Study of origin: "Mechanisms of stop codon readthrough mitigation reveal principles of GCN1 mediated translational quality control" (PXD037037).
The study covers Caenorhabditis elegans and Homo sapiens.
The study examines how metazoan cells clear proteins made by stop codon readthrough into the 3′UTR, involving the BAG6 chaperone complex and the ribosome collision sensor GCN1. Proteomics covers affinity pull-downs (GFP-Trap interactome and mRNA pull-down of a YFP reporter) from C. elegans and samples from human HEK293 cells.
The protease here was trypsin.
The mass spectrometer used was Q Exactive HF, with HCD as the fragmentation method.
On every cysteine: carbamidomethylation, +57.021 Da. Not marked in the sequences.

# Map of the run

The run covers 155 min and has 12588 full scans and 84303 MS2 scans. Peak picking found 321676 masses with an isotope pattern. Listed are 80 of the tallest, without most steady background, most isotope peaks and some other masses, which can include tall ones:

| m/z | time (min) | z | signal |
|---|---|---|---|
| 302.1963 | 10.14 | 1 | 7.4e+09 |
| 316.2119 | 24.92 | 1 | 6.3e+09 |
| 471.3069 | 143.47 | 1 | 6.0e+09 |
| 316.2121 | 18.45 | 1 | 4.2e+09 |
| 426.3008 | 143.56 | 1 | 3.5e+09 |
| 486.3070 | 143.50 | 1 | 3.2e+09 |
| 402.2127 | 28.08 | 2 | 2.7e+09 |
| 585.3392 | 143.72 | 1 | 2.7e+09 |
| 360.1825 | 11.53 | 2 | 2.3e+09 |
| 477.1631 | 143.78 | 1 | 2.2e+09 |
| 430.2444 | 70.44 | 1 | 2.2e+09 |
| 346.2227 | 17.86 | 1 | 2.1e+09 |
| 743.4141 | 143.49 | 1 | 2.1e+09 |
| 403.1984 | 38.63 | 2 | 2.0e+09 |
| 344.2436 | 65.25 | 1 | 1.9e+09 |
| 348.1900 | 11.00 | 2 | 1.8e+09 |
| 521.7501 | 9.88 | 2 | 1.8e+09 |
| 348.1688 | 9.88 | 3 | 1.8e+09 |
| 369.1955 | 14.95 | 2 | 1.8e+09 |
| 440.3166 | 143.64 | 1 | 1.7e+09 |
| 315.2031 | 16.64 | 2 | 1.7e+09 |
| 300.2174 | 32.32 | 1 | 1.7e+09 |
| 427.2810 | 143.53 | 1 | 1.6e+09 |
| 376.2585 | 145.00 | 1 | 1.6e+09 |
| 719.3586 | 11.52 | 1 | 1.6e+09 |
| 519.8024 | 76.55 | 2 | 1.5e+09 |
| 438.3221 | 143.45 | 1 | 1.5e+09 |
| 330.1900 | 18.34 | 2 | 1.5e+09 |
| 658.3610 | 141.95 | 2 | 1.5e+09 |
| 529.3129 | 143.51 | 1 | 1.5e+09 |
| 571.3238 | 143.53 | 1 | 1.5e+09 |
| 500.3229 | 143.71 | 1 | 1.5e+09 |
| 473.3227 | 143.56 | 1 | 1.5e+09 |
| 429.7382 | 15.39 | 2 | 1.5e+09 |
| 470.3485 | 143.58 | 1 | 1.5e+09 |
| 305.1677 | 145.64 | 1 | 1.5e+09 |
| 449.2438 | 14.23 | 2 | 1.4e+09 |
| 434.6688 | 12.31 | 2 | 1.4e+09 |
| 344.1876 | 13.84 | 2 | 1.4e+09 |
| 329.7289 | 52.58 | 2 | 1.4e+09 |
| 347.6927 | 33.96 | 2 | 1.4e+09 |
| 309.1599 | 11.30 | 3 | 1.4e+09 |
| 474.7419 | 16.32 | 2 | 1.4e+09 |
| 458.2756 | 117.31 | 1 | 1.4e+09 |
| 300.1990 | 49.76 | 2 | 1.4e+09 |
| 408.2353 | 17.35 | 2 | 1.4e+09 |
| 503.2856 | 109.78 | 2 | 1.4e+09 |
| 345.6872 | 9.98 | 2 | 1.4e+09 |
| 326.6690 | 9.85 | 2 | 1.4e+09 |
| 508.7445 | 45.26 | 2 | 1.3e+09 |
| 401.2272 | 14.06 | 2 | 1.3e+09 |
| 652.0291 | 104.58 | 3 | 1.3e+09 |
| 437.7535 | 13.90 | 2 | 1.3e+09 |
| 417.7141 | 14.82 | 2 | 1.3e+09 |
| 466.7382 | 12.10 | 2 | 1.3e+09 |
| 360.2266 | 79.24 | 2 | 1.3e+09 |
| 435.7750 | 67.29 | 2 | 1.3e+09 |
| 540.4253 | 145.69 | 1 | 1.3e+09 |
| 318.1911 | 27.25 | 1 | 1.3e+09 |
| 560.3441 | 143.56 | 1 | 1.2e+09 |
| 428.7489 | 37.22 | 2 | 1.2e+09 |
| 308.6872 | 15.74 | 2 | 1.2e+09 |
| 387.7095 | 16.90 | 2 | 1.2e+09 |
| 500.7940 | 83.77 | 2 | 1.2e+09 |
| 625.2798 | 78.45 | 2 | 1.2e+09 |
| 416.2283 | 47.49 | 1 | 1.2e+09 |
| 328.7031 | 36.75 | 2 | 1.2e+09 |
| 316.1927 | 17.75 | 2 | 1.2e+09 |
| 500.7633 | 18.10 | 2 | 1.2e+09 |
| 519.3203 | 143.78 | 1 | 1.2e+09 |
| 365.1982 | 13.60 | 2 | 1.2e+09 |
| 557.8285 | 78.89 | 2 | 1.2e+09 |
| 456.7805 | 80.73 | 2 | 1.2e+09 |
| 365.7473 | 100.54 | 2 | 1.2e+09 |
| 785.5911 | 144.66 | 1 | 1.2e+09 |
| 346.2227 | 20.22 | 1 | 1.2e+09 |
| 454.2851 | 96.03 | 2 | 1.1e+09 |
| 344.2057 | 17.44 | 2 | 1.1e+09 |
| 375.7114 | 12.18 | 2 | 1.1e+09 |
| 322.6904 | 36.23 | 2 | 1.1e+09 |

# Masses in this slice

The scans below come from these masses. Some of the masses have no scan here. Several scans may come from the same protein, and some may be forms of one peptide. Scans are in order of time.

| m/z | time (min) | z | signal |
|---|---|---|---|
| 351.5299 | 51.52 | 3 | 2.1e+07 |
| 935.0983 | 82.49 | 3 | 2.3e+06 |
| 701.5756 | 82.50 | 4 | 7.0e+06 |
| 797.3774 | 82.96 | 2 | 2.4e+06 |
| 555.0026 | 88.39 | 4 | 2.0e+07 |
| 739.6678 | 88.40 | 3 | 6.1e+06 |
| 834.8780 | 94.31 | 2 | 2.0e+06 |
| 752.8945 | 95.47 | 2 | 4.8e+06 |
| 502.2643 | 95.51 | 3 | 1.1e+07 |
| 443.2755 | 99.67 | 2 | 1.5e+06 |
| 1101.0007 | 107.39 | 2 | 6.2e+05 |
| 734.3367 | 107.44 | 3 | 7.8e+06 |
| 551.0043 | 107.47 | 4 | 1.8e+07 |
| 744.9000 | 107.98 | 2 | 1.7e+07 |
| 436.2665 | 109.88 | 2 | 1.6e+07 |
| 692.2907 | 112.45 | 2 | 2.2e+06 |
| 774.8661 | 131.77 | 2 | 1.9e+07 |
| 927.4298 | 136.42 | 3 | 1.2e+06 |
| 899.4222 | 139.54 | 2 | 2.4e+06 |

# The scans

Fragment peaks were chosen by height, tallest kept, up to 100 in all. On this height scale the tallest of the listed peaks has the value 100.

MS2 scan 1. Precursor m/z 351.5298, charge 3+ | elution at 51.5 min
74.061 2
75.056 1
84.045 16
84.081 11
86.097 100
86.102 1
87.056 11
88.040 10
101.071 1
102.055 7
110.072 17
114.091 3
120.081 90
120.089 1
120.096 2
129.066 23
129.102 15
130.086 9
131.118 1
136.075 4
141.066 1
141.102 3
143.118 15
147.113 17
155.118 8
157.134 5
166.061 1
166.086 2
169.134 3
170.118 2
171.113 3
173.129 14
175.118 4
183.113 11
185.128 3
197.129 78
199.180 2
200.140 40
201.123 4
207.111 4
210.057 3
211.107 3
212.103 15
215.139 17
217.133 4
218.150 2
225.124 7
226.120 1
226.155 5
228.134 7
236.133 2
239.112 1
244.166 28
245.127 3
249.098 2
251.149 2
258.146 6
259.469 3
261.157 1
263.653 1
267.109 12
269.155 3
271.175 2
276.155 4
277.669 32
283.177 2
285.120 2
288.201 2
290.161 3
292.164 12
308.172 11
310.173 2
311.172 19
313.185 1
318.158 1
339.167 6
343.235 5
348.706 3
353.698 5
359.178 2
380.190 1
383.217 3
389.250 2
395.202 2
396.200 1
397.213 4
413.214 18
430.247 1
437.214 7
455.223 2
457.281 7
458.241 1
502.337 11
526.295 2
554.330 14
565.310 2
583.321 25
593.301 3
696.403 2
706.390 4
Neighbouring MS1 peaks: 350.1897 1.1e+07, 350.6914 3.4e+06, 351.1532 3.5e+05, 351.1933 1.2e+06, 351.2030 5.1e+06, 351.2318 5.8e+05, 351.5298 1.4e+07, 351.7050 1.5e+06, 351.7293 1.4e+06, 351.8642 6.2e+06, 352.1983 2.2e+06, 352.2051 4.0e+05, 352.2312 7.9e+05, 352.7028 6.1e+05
Peak identities:
  147.113 y1 +K
  74.061 y1 2+
  276.155 y2 +E
  413.214 y3 +H
  207.111 y3 2+
  526.295 y4 +I
  263.653 y4 2+
  583.321 y5 +G
  292.164 y5 2+
  696.403 y6 +I
  348.706 y6 2+
  129.102 y1-H2O
  130.086 y1-NH3
  258.146 y2-H2O
  395.202 y3-H2O
  565.310 y5-H2O
  397.213 y7-NH3 2+
  225.124 b2-H2O
  339.167 b3-H2O
  102.055 a1
  215.139 a2
  308.172 GIH internal
  380.190 IHE internal
  437.214 GIHE internal
  84.045 imm. E-H2O
  84.081 imm. K-NH3
  86.097 imm. L/I
  87.056 imm. N
  110.072 imm. H
Best hit: EINIGIHEK - very high

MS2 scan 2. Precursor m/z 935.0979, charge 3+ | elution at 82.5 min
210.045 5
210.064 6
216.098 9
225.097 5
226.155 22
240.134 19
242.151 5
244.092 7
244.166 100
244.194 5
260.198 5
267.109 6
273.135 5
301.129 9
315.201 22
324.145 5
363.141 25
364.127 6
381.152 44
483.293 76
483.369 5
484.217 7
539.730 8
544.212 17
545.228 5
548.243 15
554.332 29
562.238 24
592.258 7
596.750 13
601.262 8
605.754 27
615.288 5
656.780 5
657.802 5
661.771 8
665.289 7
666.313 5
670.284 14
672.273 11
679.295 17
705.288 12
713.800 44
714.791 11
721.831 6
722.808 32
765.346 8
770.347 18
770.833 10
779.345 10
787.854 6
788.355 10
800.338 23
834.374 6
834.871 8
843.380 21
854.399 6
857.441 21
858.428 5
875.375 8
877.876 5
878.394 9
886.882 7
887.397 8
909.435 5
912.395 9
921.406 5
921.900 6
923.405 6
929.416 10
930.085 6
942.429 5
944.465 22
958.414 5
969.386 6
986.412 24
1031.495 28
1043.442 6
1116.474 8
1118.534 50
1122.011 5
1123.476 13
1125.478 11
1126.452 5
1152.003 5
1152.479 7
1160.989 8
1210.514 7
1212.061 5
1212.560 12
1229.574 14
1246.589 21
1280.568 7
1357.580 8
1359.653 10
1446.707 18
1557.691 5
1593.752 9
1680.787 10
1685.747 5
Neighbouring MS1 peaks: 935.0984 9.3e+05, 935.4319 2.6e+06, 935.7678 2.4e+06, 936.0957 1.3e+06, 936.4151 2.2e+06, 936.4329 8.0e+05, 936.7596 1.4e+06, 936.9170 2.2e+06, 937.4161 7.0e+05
Peak identities:
  244.166 y2 +PK
  315.201 y3 +A
  483.293 y5 +PA
  242.151 y5 2+
  554.332 y6 +A
  857.441 y9 +SSE
  944.465 y10 +S
  1031.495 y11 +S
  1118.534 y12 +S
  1246.589 y13 +Q
  1359.653 y14 +L
  1446.707 y15 +S
  1593.752 y16 +F
  1680.787 y17 +S
  909.435 y18 2+ +H
  1212.061 y22 2+
  244.092 b2 +NE
  381.152 b3 +H
  544.212 b4 +Y
  672.273 b5 +Q
  800.338 b6 +Q
  986.412 b7 +W
  1123.476 b8 +H
  562.238 b8 2+
  1210.514 b9 +S
  605.754 b9 2+
  1357.580 b10 +F
  679.295 b10 2+
  722.808 b11 2+ +S
  1557.691 b12 +L
  779.345 b12 2+
  1685.747 b13 +Q
  843.380 b13 2+
  886.882 b14 2+ +S
  1125.478 b19 2+
  1160.989 b20 2+ +A
  1280.568 b23 2+ +PAA
  226.155 y2-H2O
  1229.574 y13-NH3
  615.288 y13-NH3 2+
  1122.011 y21-NH3 2+
  363.141 b3-H2O
  364.127 b3-NH3
  969.386 b7-NH3
  596.750 b9-H2O 2+
  670.284 b10-H2O 2+
  713.800 b11-H2O 2+
  770.347 b12-H2O 2+
  770.833 b12-NH3 2+
  834.374 b13-H2O 2+
  834.871 b13-NH3 2+
  877.876 b14-H2O 2+
  878.394 b14-NH3 2+
  921.406 b15-H2O 2+
  921.900 b15-NH3 2+
  1116.474 b19-H2O 2+
  1152.003 b20-H2O 2+
  1152.479 b20-NH3 2+
  216.098 a2
  958.414 a7
  929.416 parent-NH3 3+
  225.097 HS internal
  240.134 APA internal
  267.109 EH internal
  273.135 HY-CO internal
  301.129 HY internal
  324.145 WH internal
  1212.560 y22 2+ 13C
Best hit: NEHYQQWHSFSLQSSSSSEAPAAPK - very high

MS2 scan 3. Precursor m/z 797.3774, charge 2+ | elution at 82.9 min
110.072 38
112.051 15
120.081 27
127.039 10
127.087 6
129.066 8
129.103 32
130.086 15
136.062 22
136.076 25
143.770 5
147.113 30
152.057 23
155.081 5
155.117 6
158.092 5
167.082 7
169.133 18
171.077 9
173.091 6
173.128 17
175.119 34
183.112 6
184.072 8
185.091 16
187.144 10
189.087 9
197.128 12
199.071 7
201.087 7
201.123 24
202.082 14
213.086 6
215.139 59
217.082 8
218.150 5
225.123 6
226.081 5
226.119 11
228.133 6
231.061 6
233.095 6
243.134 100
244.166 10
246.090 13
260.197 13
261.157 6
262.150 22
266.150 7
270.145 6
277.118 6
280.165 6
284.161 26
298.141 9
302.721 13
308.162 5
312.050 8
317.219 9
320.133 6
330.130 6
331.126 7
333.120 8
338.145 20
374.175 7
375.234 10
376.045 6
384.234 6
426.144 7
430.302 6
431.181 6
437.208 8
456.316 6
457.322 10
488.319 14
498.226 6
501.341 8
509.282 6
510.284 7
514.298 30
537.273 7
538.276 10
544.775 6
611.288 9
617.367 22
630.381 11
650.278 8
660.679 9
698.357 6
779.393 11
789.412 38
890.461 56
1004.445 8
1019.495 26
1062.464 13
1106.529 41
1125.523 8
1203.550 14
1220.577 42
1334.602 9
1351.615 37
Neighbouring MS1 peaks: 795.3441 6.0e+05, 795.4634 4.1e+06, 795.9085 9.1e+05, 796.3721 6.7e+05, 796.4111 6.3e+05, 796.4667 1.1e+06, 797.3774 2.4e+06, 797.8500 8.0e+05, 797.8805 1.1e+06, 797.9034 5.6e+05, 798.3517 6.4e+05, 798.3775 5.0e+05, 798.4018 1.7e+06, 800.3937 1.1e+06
Peak identities:
  175.119 y1 +R
  262.150 y2 +S
  375.234 y3 +I
  488.319 y4 +I
  617.367 y5 +E
  789.412 y7 +GD
  890.461 y8 +T
  1019.495 y9 +E
  1106.529 y10 +S
  1220.577 y11 +N
  1351.615 y12 +M
  243.134 b2 +IE
  374.175 b3 +M
  158.092 y1-NH3
  1203.550 y11-NH3
  1334.602 y12-NH3
  225.123 b2-H2O
  215.139 a2
  331.126 NSE internal
  333.120 MNS internal
Best hit: IEMNSETGDEIISR - very high

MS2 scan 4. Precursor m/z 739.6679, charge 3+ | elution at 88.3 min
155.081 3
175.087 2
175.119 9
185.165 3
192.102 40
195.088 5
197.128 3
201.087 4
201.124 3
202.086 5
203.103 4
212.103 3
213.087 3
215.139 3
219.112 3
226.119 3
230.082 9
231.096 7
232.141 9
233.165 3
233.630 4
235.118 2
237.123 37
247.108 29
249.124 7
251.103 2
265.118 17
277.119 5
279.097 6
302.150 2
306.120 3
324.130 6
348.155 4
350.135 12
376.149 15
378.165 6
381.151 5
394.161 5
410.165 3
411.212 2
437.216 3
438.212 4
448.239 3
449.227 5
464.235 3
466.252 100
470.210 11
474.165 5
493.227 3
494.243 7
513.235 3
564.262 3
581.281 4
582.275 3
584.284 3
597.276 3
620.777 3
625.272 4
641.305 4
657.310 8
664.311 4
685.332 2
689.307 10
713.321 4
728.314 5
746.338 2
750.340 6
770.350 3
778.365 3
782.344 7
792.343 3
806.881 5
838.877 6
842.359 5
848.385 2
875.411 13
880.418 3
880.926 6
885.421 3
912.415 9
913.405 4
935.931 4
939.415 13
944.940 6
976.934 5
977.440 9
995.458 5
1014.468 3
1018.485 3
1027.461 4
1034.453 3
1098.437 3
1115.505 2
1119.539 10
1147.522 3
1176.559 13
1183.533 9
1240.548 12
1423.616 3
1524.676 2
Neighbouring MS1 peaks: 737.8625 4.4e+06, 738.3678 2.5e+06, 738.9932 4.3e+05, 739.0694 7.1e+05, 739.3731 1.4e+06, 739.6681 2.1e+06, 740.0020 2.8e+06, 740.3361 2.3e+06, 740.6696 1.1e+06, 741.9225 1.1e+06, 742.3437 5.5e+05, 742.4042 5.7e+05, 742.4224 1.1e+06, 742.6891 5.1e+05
Peak identities:
  175.119 y1 +R
  232.141 y2 +G
  466.252 y4 +PH
  233.630 y4 2+
  581.281 y5 +D
  728.314 y6 +M[+15.9949]
  842.359 y7 +N
  939.415 y8 +P
  470.210 y8 2+
  1183.533 y10 +PF
  1240.548 y11 +G
  620.777 y11 2+
  689.307 y12 2+ +H
  782.344 y14 2+ +GE
  838.877 y15 2+ +L
  912.415 y16 2+ +F
  976.934 y17 2+ +E
  1027.461 y18 2+ +T
  265.118 b2 +YT
  394.161 b3 +E
  977.440 b8
  1034.453 b9 +G
  448.239 y4-H2O
  449.227 y4-NH3
  564.262 y5-NH3
  664.311 y6-CH4SO
  875.411 y8-CH4SO
  438.212 y8-CH4SO 2+
  1119.539 y10-CH4SO
  1176.559 y11-CH4SO
  657.310 y12-CH4SO 2+
  750.340 y14-CH4SO 2+
  806.881 y15-CH4SO 2+
  880.418 y16-CH4SO 2+
  944.940 y17-CH4SO 2+
  995.458 y18-CH4SO 2+
  247.108 b2-H2O
  376.149 b3-H2O
  237.123 a2
  155.081 GP internal
  195.088 HG internal
  203.103 TE-CO internal
  212.103 PN internal
  213.087 DP internal
  231.096 TE internal
  235.118 PH internal
  249.124 EF-CO internal
  277.119 EF internal
  302.150 GPF internal
  306.120 GEH-H2O internal
  324.130 GEH internal
  378.165 TEF internal
  381.151 GEHG internal
  437.216 LGEH internal
  474.165 PNM[+15.9949]D internal
  880.926 y16-CH4SO 2+ 13C
Best hit: YTEFLGEHGPFPNM[+15.9949]DPHGR - very high

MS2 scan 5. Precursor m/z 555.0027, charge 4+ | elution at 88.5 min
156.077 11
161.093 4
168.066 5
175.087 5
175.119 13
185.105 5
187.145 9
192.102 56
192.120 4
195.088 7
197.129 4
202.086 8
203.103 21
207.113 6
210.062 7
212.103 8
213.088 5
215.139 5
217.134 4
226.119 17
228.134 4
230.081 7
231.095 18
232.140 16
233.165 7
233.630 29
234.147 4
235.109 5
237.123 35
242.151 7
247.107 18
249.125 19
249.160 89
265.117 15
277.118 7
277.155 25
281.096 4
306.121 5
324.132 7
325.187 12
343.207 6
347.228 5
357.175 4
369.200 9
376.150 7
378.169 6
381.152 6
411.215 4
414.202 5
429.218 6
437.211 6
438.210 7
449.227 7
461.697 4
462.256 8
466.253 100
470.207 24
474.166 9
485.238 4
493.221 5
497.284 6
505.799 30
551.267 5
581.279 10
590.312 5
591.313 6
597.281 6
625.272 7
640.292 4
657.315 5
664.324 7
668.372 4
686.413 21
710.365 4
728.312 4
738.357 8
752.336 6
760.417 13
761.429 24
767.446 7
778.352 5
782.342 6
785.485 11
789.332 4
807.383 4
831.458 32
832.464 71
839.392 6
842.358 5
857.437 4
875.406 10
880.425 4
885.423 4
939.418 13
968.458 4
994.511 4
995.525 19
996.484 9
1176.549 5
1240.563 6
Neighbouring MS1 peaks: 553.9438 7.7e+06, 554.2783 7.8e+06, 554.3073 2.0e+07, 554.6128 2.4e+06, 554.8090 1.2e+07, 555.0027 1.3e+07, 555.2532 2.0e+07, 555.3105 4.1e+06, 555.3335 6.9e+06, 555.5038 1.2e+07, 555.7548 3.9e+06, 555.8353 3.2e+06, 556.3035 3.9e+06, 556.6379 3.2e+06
The same neutral mass as scan 4, in a different charge state and at about the same time. Recurring here: scan 4's y4 2+, y5, y6, y7, y8, y8 2+, y11 and y14 2+.
Peak identities:
  175.119 y1 +R
  232.140 y2 +G
  369.200 y3 +H
  185.105 y3 2+
  466.253 y4 +P
  233.630 y4 2+
  581.279 y5 +D
  728.312 y6 +M[+15.9949]
  842.358 y7 +N
  939.418 y8 +P
  470.207 y8 2+
  1240.563 y11 +GPF
  782.342 y14 2+ +GEH
  265.117 b2 +YT
  449.227 y4-NH3
  438.210 y8-CH4SO 2+
  461.697 y8-NH3 2+
  1176.549 y11-CH4SO
  247.107 b2-H2O
  376.150 b3-H2O
  237.123 a2
  306.121 GEH-H2O internal
  324.132 GEH internal
  378.169 TEF internal
  381.152 GEHG internal
  437.211 LGEH internal
  474.166 PNM[+15.9949]D internal
Best hit: YTEFLGEHGPFPNM[+15.9949]DPHGR - very high
Probable second peptide in the scan: LYAGLQDLSK (2+, m/z 554.31): y2 234.147, b2 277.155, y3 347.228, y4 462.256, y5 590.312, y7 760.417, y8 831.458

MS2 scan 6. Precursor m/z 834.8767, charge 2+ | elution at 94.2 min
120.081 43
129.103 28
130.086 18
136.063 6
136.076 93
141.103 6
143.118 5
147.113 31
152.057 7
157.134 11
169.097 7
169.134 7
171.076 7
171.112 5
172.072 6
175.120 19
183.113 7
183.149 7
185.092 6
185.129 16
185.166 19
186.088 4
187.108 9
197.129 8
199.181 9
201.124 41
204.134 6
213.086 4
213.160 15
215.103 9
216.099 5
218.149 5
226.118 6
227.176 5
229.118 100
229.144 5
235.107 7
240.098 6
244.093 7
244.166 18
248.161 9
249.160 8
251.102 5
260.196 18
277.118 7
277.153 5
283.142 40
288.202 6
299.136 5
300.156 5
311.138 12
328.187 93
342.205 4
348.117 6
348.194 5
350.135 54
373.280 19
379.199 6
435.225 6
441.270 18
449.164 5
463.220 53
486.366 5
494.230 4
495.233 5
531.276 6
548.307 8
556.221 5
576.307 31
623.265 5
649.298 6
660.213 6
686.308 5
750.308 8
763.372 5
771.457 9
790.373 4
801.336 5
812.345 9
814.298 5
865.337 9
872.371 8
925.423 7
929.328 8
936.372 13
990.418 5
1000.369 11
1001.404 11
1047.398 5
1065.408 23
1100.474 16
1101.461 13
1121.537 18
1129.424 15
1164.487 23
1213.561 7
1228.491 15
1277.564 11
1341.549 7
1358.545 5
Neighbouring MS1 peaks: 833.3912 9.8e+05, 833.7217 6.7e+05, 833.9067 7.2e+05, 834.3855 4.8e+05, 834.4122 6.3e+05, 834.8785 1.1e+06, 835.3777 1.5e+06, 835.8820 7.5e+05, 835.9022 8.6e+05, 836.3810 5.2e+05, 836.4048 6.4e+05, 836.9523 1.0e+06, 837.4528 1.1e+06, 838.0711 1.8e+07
Peak identities:
  175.120 y1 +R
  556.221 y4 +M[+15.9949]M[+15.9949]S
  814.298 y6 +EE
  929.328 y7 +D
  1000.369 y8 +A
  1129.424 y9 +E
  1228.491 y10 +V
  1341.549 y11 +I
  229.118 b2 +DL
  328.187 b3 +V
  441.270 b4 +I
  750.308 y6-CH4SO
  865.337 y7-CH4SO
  936.372 y8-CH4SO
  1065.408 y9-CH4SO
  1164.487 y10-CH4SO
  1277.564 y11-CH4SO
  201.124 a2
  300.156 VEA internal
  342.205 IVE internal
Best hit: DLVIVEADEEM[+15.9949]M[+15.9949]SR - very high

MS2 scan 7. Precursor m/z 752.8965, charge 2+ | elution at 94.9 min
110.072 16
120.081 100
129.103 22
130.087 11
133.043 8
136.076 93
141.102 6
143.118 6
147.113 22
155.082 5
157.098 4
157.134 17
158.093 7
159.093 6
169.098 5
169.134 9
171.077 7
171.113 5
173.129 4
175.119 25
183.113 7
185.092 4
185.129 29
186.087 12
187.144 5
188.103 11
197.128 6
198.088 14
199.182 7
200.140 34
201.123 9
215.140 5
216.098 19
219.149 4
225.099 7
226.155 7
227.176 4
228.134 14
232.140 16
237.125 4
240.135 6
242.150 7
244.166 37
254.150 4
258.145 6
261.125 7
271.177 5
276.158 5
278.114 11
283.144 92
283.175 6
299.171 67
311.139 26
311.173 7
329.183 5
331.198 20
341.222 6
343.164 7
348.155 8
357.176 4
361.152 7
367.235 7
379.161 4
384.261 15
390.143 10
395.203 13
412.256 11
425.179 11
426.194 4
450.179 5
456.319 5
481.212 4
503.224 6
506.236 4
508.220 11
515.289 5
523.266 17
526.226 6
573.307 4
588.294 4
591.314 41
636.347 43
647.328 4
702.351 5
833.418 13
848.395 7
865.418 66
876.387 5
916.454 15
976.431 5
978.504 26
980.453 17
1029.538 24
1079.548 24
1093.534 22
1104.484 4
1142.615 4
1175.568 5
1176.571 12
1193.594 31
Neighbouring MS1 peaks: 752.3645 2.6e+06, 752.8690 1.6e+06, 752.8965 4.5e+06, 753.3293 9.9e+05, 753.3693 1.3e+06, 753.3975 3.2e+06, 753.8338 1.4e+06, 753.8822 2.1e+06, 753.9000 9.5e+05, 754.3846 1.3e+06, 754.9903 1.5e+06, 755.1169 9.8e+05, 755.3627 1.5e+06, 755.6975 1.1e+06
Peak identities:
  147.113 y1 +K
  244.166 y2 +P
  331.198 y3 +S
  591.314 y5 +PY
  833.418 y7 +NQ
  980.453 y8 +M[+15.9949]
  1093.534 y9 +L
  185.129 b2 +LA
  299.171 b3 +N
  412.256 b4 +I
  129.103 y1-H2O
  130.087 y1-NH3
  226.155 y2-H2O
  573.307 y5-H2O
  702.351 y6-NH3
  916.454 y8-CH4SO
  1029.538 y9-CH4SO
  1142.615 y10-CH4SO
  157.134 a2
  271.177 a3
  384.261 a4
  348.155 PYS internal
  390.143 M[+15.9949]NQ internal
  503.224 NQPY internal
  136.076 imm. Y
Best hit: LANILM[+15.9949]NQPYSPK - very high
Probable second peptide in the scan: FYNTINDIQYGR (2+, m/z 752.37): y1 175.119, y2 232.140, b2 311.139, y3 395.203, b3 425.179, y4 523.266, b4 526.226, y5 636.347, y7 865.418, y8 978.504, y9 1079.548, y10 1193.594

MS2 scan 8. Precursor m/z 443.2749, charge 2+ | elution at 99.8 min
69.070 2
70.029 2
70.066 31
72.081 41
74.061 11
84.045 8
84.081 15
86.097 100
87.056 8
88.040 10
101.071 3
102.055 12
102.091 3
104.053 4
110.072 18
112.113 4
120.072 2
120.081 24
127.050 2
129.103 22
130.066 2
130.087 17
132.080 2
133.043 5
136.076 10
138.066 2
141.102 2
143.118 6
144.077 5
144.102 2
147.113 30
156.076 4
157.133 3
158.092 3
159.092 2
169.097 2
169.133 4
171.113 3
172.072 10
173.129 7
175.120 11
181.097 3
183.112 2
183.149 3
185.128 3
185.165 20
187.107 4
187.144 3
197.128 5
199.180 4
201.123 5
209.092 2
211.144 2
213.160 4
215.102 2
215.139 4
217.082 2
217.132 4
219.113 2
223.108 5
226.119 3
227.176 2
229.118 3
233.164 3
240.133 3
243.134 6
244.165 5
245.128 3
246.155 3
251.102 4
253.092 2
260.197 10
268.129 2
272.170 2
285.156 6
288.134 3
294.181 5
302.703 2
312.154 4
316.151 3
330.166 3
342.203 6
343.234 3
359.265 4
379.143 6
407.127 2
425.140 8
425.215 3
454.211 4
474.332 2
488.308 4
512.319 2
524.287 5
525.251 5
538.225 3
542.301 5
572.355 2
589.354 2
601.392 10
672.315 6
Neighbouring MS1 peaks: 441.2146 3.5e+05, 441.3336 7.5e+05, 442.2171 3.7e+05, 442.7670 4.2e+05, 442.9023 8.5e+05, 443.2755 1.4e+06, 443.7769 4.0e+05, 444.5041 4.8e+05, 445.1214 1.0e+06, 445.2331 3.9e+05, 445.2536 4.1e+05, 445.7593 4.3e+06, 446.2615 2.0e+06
Peak identities:
  147.113 y1 +K
  260.197 y2 +I
  359.265 y3 +V
  488.308 y4 +E
  601.392 y5 +L
  172.072 b2 +NG
  285.156 b3 +L
  129.103 y1-H2O
  130.087 y1-NH3
  268.129 b3-NH3
  87.056 a1
  144.077 a2
  342.203 LEV internal
  72.081 imm. V
  84.045 imm. E-H2O
  84.081 imm. K-NH3
  86.097 imm. L/I
  102.055 imm. E
Best hit: NGLLEVIK - very high

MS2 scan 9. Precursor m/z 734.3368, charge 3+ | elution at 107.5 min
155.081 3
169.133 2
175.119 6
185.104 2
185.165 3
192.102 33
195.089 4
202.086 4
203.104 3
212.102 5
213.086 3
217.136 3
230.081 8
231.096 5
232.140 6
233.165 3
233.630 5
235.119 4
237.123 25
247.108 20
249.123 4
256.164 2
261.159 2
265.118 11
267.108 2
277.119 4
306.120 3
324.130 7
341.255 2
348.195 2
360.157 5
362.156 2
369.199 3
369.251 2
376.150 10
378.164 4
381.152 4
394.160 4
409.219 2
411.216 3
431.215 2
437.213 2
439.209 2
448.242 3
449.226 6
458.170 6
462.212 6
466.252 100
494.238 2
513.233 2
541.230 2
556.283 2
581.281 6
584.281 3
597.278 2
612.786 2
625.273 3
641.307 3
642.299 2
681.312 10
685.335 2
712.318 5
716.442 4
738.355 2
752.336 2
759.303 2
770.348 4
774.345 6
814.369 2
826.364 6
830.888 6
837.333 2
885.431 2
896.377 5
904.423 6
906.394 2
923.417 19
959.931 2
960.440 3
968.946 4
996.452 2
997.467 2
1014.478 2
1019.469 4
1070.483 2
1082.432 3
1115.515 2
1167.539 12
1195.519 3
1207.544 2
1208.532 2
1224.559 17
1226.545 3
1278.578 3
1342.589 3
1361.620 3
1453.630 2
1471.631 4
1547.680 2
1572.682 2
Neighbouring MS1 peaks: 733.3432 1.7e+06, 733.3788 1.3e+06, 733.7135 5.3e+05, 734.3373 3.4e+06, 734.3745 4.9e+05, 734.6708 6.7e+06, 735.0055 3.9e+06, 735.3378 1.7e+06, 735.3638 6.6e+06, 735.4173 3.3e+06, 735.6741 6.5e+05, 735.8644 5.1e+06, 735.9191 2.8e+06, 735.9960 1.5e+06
Against scan 5, this peptide measures about 15.99 Da lighter. Shared peaks include that scan's b2, y1, y2, y3, y3 2+, y4, y4 2+ and y5. Shifted by that mass, divided by the ion's charge: that scan's y6 to 712.318, y7 to 826.364, y8 to 923.417, y8 2+ to 462.212, y11 to 1224.559.
Peak identities:
  175.119 y1 +R
  232.140 y2 +G
  369.199 y3 +H
  185.104 y3 2+
  466.252 y4 +P
  233.630 y4 2+
  581.281 y5 +D
  712.318 y6 +M
  826.364 y7 +N
  923.417 y8 +P
  462.212 y8 2+
  1070.483 y9 +F
  1167.539 y10 +P
  1224.559 y11 +G
  612.786 y11 2+
  1361.620 y12 +H
  681.312 y12 2+
  1547.680 y14 +GE
  774.345 y14 2+
  830.888 y15 2+ +L
  904.423 y16 2+ +F
  968.946 y17 2+ +E
  1019.469 y18 2+ +T
  265.118 b2 +YT
  394.160 b3 +E
  541.230 b4 +F
  1278.578 b11
  448.242 y4-H2O
  449.226 y4-NH3
  906.394 y8-NH3
  1207.544 y11-NH3
  959.931 y17-H2O 2+
  960.440 y17-NH3 2+
  247.108 b2-H2O
  376.150 b3-H2O
  237.123 a2
  513.233 a4
  155.081 GP internal
  195.089 HG internal
  203.104 TE-CO internal
  212.102 PN internal
  213.086 DP internal
  231.096 TE internal
  233.165 FL-CO internal
  235.119 PH internal
  249.123 EF-CO internal
  261.159 FL internal
  267.108 EH internal
  277.119 EF internal
  306.120 GEH-H2O internal
  324.130 GEH internal
  360.157 TEF-H2O internal
  378.164 TEF internal
  381.152 GEHG internal
  437.213 LGEH internal
  439.209 HGPF internal
  458.170 PNMD internal
Best hit: YTEFLGEHGPFPNMDPHGR - very high

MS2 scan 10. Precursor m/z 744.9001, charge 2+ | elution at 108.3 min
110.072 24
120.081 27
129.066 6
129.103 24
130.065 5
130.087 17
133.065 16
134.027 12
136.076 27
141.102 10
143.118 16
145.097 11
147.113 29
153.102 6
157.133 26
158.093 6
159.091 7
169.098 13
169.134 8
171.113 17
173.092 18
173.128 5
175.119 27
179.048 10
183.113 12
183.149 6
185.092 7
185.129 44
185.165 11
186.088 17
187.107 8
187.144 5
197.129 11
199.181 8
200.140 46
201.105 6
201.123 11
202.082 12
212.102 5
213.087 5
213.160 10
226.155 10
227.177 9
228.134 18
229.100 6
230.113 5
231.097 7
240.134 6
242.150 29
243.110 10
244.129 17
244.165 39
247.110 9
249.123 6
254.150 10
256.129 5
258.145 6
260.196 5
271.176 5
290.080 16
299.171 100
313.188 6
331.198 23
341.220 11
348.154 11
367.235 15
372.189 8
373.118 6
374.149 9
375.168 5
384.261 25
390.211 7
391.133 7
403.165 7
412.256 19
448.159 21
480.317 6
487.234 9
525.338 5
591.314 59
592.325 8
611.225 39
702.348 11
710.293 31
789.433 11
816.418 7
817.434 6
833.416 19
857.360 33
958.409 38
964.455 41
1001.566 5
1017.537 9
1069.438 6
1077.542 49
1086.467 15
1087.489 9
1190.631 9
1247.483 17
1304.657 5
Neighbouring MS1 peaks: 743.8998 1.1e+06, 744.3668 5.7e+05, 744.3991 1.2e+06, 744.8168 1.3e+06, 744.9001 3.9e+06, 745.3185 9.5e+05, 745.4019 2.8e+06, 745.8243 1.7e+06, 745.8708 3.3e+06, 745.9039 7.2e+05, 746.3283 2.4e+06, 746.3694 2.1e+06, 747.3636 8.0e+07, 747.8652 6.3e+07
Against scan 7, this peptide measures about 15.99 Da lighter. Shared peaks include that scan's b2, b3, b4, y1, y2, y3, y5 and y7. Moved by the same mass: scan 7's y8 to 964.455, y9 to 1077.542.
Peak identities:
  147.113 y1 +K
  244.165 y2 +P
  331.198 y3 +S
  591.314 y5 +PY
  833.416 y7 +NQ
  964.455 y8 +M
  1077.542 y9 +L
  1190.631 y10 +I
  1304.657 y11 +N
  185.129 b2 +LA
  299.171 b3 +N
  412.256 b4 +I
  525.338 b5 +L
  129.103 y1-H2O
  130.087 y1-NH3
  226.155 y2-H2O
  313.188 y3-H2O
  702.348 y6-NH3
  157.133 a2
  271.176 a3
  384.261 a4
  341.220 NIL internal
  348.154 PYS internal
  374.149 MNQ internal
  487.234 LMNQ internal
  136.076 imm. Y
Best hit: LANILMNQPYSPK - very high

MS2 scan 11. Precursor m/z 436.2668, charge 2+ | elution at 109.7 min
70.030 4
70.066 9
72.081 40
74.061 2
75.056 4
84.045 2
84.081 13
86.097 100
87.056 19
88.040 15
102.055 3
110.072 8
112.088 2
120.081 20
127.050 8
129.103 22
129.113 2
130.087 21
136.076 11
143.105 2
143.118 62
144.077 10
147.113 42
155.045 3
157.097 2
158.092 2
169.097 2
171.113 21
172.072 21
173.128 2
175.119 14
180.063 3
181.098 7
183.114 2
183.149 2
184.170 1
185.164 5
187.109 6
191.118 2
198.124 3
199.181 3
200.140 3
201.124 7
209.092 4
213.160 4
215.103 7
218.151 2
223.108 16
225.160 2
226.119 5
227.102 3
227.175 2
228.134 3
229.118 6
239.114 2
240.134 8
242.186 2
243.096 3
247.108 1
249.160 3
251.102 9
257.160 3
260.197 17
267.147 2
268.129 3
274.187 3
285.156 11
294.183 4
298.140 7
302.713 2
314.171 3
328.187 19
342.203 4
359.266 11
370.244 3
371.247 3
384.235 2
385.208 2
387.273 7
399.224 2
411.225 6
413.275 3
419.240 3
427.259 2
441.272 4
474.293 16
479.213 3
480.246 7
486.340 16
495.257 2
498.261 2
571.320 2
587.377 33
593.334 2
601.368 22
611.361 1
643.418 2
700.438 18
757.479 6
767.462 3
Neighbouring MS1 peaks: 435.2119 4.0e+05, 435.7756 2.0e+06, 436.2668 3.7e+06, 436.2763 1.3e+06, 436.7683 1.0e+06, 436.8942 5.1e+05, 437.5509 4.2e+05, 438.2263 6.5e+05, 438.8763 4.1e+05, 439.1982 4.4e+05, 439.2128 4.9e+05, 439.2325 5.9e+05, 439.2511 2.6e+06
Peak identities:
  147.113 y1 +K
  260.197 y2 +I
  359.266 y3 +V
  474.293 y4 +D
  587.377 y5 +L
  757.479 y7 +GL
  172.072 b2 +NG
  285.156 b3 +L
  129.103 y1-H2O
  130.087 y1-NH3
  242.186 y2-H2O
  370.244 y7-H2O 2+
  155.045 b2-NH3
  267.147 b3-H2O
  268.129 b3-NH3
  495.257 b5-H2O
  87.056 a1
  144.077 a2
  257.160 a3
  427.259 parent-H2O 2+
  185.164 VI-CO internal
  187.109 DV-CO internal
  199.181 LL-CO internal
  201.124 LD-CO internal
  213.160 VI internal
  215.103 DV internal
  227.175 LL internal
  229.118 LD internal
  328.187 LDV internal
  342.203 LLD internal
  399.224 GLLD internal
  441.272 LLDV internal
  72.081 imm. V
  84.081 imm. K-NH3
  86.097 imm. L/I
  88.040 imm. D
Best hit: NGLLDVIK - very high
Probable second peptide in the scan: GIVDVLVR (2+, m/z 435.78): b2 171.113, y1 175.119, y2 274.187, b4 385.208, y3 387.273, y4 486.340, y5 601.368, y6 700.438

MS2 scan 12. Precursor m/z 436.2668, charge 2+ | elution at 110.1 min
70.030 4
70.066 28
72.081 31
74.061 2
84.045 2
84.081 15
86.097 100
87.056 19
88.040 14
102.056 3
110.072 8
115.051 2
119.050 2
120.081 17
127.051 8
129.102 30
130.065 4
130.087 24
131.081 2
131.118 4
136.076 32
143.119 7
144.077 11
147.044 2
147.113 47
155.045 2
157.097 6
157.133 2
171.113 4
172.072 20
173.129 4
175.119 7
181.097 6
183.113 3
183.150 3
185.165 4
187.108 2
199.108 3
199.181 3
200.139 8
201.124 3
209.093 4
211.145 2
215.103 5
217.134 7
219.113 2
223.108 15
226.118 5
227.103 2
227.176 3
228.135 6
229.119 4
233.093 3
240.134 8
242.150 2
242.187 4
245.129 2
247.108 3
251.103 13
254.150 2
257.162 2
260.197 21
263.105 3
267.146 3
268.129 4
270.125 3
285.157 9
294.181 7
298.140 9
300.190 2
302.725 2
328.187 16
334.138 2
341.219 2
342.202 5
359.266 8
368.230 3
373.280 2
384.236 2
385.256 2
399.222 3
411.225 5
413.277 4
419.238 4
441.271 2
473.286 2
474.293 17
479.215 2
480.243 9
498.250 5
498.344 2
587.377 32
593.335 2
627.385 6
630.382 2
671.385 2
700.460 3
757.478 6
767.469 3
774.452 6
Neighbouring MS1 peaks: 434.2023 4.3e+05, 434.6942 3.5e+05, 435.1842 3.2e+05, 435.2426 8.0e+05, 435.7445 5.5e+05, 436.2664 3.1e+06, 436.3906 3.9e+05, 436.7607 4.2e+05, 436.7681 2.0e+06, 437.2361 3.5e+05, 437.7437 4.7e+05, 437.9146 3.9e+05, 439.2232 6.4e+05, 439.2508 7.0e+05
Same precursor as scan 11 and at about the same time. Shared peaks include scan 11's b2, b3, y1, y2, y3, y4, y5 and y7.
Peak identities:
  147.113 y1 +K
  260.197 y2 +I
  359.266 y3 +V
  474.293 y4 +D
  587.377 y5 +L
  700.460 y6 +L
  757.478 y7 +G
  172.072 b2 +NG
  285.157 b3 +L
  129.102 y1-H2O
  130.087 y1-NH3
  242.187 y2-H2O
  155.045 b2-NH3
  267.146 b3-H2O
  268.129 b3-NH3
  87.056 a1
  144.077 a2
  257.162 a3
  143.119 GL-CO internal
  171.113 GL internal
  187.108 DV-CO internal
  199.181 LL-CO internal
  201.124 LD-CO internal
  215.103 DV internal
  227.176 LL internal
  229.119 LD internal
  328.187 LDV internal
  342.202 LLD internal
  399.222 GLLD internal
  441.271 LLDV internal
  72.081 imm. V
  84.081 imm. K-NH3
  86.097 imm. L/I
  88.040 imm. D
Best hit: NGLLDVIK - very high

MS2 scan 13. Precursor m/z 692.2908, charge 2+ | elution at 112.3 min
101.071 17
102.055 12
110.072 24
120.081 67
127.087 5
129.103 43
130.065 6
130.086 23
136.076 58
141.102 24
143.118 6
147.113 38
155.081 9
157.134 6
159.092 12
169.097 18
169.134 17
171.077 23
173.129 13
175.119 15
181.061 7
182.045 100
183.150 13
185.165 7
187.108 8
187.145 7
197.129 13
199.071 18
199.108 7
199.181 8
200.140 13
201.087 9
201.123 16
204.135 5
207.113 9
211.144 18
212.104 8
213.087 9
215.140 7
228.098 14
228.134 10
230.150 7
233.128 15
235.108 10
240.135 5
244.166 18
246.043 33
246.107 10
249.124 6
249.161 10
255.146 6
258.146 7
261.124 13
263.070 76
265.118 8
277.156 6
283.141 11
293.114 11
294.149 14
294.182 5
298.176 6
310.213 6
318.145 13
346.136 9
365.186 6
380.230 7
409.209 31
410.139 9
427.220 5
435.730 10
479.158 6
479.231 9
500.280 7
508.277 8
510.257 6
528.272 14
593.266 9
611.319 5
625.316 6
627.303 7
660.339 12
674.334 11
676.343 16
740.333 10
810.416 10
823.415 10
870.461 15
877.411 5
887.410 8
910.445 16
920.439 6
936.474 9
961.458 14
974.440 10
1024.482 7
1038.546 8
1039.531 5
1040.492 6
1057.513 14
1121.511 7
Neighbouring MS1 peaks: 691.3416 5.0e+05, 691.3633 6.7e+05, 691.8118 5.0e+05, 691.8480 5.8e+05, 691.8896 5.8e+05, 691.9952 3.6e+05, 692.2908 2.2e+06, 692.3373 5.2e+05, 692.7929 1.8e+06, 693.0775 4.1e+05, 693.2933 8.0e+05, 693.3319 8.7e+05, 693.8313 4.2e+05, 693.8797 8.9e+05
Peak identities:
  147.113 y1 +K
  294.149 y2 +M[+15.9949]
  365.186 y3 +A
  479.231 y4 +N
  593.266 y5 +N
  887.410 y7 +FF
  974.440 y8 +S
  1121.511 y9 +F
  263.070 b2 +DM[+15.9949]
  410.139 b3 +F
  129.103 y1-H2O
  130.086 y1-NH3
  230.150 y2-CH4SO
  676.343 y6-CH4SO
  823.415 y7-CH4SO
  910.445 y8-CH4SO
  1057.513 y9-CH4SO
  199.071 b2-CH4SO
  479.158 b4-H2O
  120.081 imm. F
Best hit: DM[+15.9949]FSFFNNAM[+15.9949]K - very high

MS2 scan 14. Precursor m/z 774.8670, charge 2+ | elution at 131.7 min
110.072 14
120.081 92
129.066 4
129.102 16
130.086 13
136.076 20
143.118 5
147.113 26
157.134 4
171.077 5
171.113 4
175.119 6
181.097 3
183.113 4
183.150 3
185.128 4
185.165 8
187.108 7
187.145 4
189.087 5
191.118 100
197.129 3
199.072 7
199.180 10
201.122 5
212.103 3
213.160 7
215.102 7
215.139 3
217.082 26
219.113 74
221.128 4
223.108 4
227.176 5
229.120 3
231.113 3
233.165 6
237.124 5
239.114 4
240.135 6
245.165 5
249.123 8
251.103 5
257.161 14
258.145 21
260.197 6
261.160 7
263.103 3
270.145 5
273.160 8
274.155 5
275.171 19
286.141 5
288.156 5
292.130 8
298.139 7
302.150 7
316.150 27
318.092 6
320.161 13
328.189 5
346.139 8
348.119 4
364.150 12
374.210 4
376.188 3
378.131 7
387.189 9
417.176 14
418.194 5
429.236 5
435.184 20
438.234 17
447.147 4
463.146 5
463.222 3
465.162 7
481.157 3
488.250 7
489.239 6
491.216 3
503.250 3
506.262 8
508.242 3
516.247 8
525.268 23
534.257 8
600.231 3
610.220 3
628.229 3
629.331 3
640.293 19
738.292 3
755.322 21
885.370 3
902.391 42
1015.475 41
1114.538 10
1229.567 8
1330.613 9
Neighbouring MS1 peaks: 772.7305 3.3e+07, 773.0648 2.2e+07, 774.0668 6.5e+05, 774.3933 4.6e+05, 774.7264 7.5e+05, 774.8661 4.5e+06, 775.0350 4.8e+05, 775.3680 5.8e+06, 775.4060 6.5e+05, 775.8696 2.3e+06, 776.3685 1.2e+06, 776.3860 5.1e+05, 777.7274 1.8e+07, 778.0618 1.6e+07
Peak identities:
  147.113 y1 +K
  275.171 y2 +Q
  438.234 y3 +Y
  525.268 y4 +S
  640.293 y5 +D
  755.322 y6 +D
  902.391 y7 +F
  1015.475 y8 +L
  508.242 y8 2+
  1114.538 y9 +V
  1229.567 y10 +D
  1330.613 y11 +T
  219.113 b2 +AF
  320.161 b3 +T
  435.184 b4 +D
  534.257 b5 +V
  129.102 y1-H2O
  130.086 y1-NH3
  257.161 y2-H2O
  258.145 y2-NH3
  738.292 y6-NH3
  885.370 y7-NH3
  302.150 b3-H2O
  417.176 b4-H2O
  516.247 b5-H2O
  629.331 b6-H2O
  191.118 a2
  506.262 a5
  185.165 VL-CO internal
  187.108 DV-CO internal
  189.087 TD-CO internal
  199.072 TD-H2O internal
  213.160 VL internal
  215.102 DV internal
  217.082 TD internal
  221.128 FT-CO internal
  223.108 SY-CO internal
  231.113 FT-H2O internal
  233.165 LF-CO internal
  249.123 FT internal
  251.103 SY internal
  261.160 LF internal
  263.103 FD internal
  292.130 YQ internal
  298.139 TDV-H2O internal
  316.150 TDV internal
  318.092 DDS internal
  328.189 DVL internal
  346.139 FTD-H2O internal
  364.150 FTD internal
  376.188 LFD internal
  378.131 FDD internal
  429.236 TDVL internal
  463.222 FTDV internal
  465.162 FDDS internal
  481.157 DDSY internal
  491.216 LFDD internal
  120.081 imm. F
  136.076 imm. Y
Best hit: AFTDVLFDDSYQK - very high

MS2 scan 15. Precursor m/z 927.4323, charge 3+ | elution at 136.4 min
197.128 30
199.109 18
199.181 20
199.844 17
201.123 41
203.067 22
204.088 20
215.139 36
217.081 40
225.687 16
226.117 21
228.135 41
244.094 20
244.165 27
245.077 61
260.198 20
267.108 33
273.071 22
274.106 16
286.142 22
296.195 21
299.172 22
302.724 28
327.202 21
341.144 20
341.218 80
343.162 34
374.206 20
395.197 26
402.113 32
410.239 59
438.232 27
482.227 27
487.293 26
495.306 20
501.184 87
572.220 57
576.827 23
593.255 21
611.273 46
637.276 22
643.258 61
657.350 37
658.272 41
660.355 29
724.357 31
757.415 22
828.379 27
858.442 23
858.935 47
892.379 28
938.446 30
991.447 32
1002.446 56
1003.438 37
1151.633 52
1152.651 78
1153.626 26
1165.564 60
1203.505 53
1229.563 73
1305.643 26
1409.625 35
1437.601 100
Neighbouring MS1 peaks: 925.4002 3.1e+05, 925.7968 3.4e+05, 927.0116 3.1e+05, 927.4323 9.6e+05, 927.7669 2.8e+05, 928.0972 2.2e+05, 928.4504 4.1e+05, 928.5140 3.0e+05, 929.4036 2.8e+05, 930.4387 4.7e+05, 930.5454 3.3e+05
Peak identities:
  395.197 y3 +TM[+15.9949]K
  482.227 y4 +S
  611.273 y5 +E
  724.357 y6 +L
  1002.446 y8 +DY
  1229.563 y11 +GGI
  203.067 b2 +SD
  1203.505 b11
  1437.601 b13 +YA
  593.255 y5-H2O
  660.355 y6-CH4SO
  938.446 y8-CH4SO
  1409.625 a13
  228.135 IGG internal
  286.142 GID internal
  299.172 AIGG internal
  341.218 IGGI internal
  343.162 GGID internal
Best hit: SDEDTVVRGDEYAIGGIDYLESTM[+15.9949]K selected as M+1 - high

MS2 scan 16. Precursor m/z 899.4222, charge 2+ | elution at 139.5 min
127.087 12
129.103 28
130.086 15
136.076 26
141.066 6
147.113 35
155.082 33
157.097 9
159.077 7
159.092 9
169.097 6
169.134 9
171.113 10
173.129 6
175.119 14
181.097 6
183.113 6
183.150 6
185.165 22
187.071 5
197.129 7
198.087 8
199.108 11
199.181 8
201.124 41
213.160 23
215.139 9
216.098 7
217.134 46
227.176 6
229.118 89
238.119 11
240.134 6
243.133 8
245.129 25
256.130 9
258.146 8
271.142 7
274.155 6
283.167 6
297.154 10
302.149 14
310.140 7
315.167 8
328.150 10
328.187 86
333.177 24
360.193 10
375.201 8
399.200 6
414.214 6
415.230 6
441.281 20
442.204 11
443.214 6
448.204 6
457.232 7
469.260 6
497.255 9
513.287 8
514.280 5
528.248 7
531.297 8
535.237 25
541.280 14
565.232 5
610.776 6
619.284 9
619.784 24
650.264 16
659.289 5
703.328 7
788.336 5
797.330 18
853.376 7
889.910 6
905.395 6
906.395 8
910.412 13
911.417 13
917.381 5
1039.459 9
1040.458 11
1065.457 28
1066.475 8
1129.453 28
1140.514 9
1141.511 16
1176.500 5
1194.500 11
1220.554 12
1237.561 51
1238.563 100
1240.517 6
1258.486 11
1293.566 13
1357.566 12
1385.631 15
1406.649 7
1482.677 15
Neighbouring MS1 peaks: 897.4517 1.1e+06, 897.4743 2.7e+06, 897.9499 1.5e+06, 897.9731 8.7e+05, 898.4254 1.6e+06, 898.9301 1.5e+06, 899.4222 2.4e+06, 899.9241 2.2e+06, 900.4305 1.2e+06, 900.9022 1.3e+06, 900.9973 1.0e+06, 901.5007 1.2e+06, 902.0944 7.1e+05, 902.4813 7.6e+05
Peak identities:
  147.113 y1 +K
  528.248 y4 +M[+15.9949]SF
  659.289 y5 +M
  788.336 y6 +E
  917.381 y7 +E
  1129.453 y9 +PD
  565.232 y9 2+
  1258.486 y10 +E
  1357.566 y11 +V
  229.118 b2 +DL
  328.187 b3 +V
  129.103 y1-H2O
  130.086 y1-NH3
  853.376 y7-CH4SO
  1065.457 y9-CH4SO
  1194.500 y10-CH4SO
  1293.566 y11-CH4SO
  1406.649 y12-CH4SO
  201.124 a2
Best hit: DLVIVEPDEEMM[+15.9949]SFK - high

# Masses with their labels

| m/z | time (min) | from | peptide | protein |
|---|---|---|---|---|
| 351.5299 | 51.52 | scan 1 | EINIGIHEK | ugt-29 |
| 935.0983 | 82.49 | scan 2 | NEHYQQWHSFSLQSSSSSEAPAAPK | gyg-2 |
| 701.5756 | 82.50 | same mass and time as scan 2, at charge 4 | NEHYQQWHSFSLQSSSSSEAPAAPK | gyg-2 |
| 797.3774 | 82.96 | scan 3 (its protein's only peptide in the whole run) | IEMNSETGDEIISR | DUF5683 domain-containing protein (Q95QB7) (rests on one peptide) |
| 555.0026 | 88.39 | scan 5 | YTEFLGEHGPFPNM[+15.9949]DPHGR | ugt-29 |
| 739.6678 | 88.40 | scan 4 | YTEFLGEHGPFPNM[+15.9949]DPHGR | ugt-29 |
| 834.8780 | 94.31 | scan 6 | DLVIVEADEEM[+15.9949]M[+15.9949]SR | ugt-29 |
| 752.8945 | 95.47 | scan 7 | LANILM[+15.9949]NQPYSPK | ugt-29 |
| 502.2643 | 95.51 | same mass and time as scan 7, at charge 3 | LANILM[+15.9949]NQPYSPK | ugt-29 |
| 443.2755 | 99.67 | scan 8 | NGLLEVIK | a variant or close relative of ugt-29 |
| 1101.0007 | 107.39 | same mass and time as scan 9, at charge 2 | YTEFLGEHGPFPNMDPHGR | ugt-29 |
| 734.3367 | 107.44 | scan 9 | YTEFLGEHGPFPNMDPHGR | ugt-29 |
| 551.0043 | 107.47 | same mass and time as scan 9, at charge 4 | YTEFLGEHGPFPNMDPHGR | ugt-29 |
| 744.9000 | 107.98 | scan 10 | LANILMNQPYSPK | ugt-29 |
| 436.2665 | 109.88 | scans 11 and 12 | NGLLDVIK | ugt-29 |
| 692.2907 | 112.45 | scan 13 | DM[+15.9949]FSFFNNAM[+15.9949]K | ugt-29 |
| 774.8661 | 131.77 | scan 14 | AFTDVLFDDSYQK | ugt-29 |
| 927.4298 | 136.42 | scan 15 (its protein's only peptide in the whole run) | SDEDTVVRGDEYAIGGIDYLESTM[+15.9949]K selected as M+1 | DUF5683 domain-containing protein (Q95QB7) (rests on one peptide) |
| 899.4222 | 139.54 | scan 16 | DLVIVEPDEEMM[+15.9949]SFK | a variant or close relative of ugt-29 |

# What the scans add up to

- Scans 1, 4, 5, 6, 7, 8, 9, 10, 11, 12, 13, 14 and 16: 9 peptides of glucuronosyltransferase (ugt-29, H2L0C9) or of its close relatives.
- Scans 3 and 15: 2 peptides of DUF5683 domain-containing protein (CELE_R144.11, Q95QB7). These scans cover residues 128-141 and 223-247 of its 307 residues.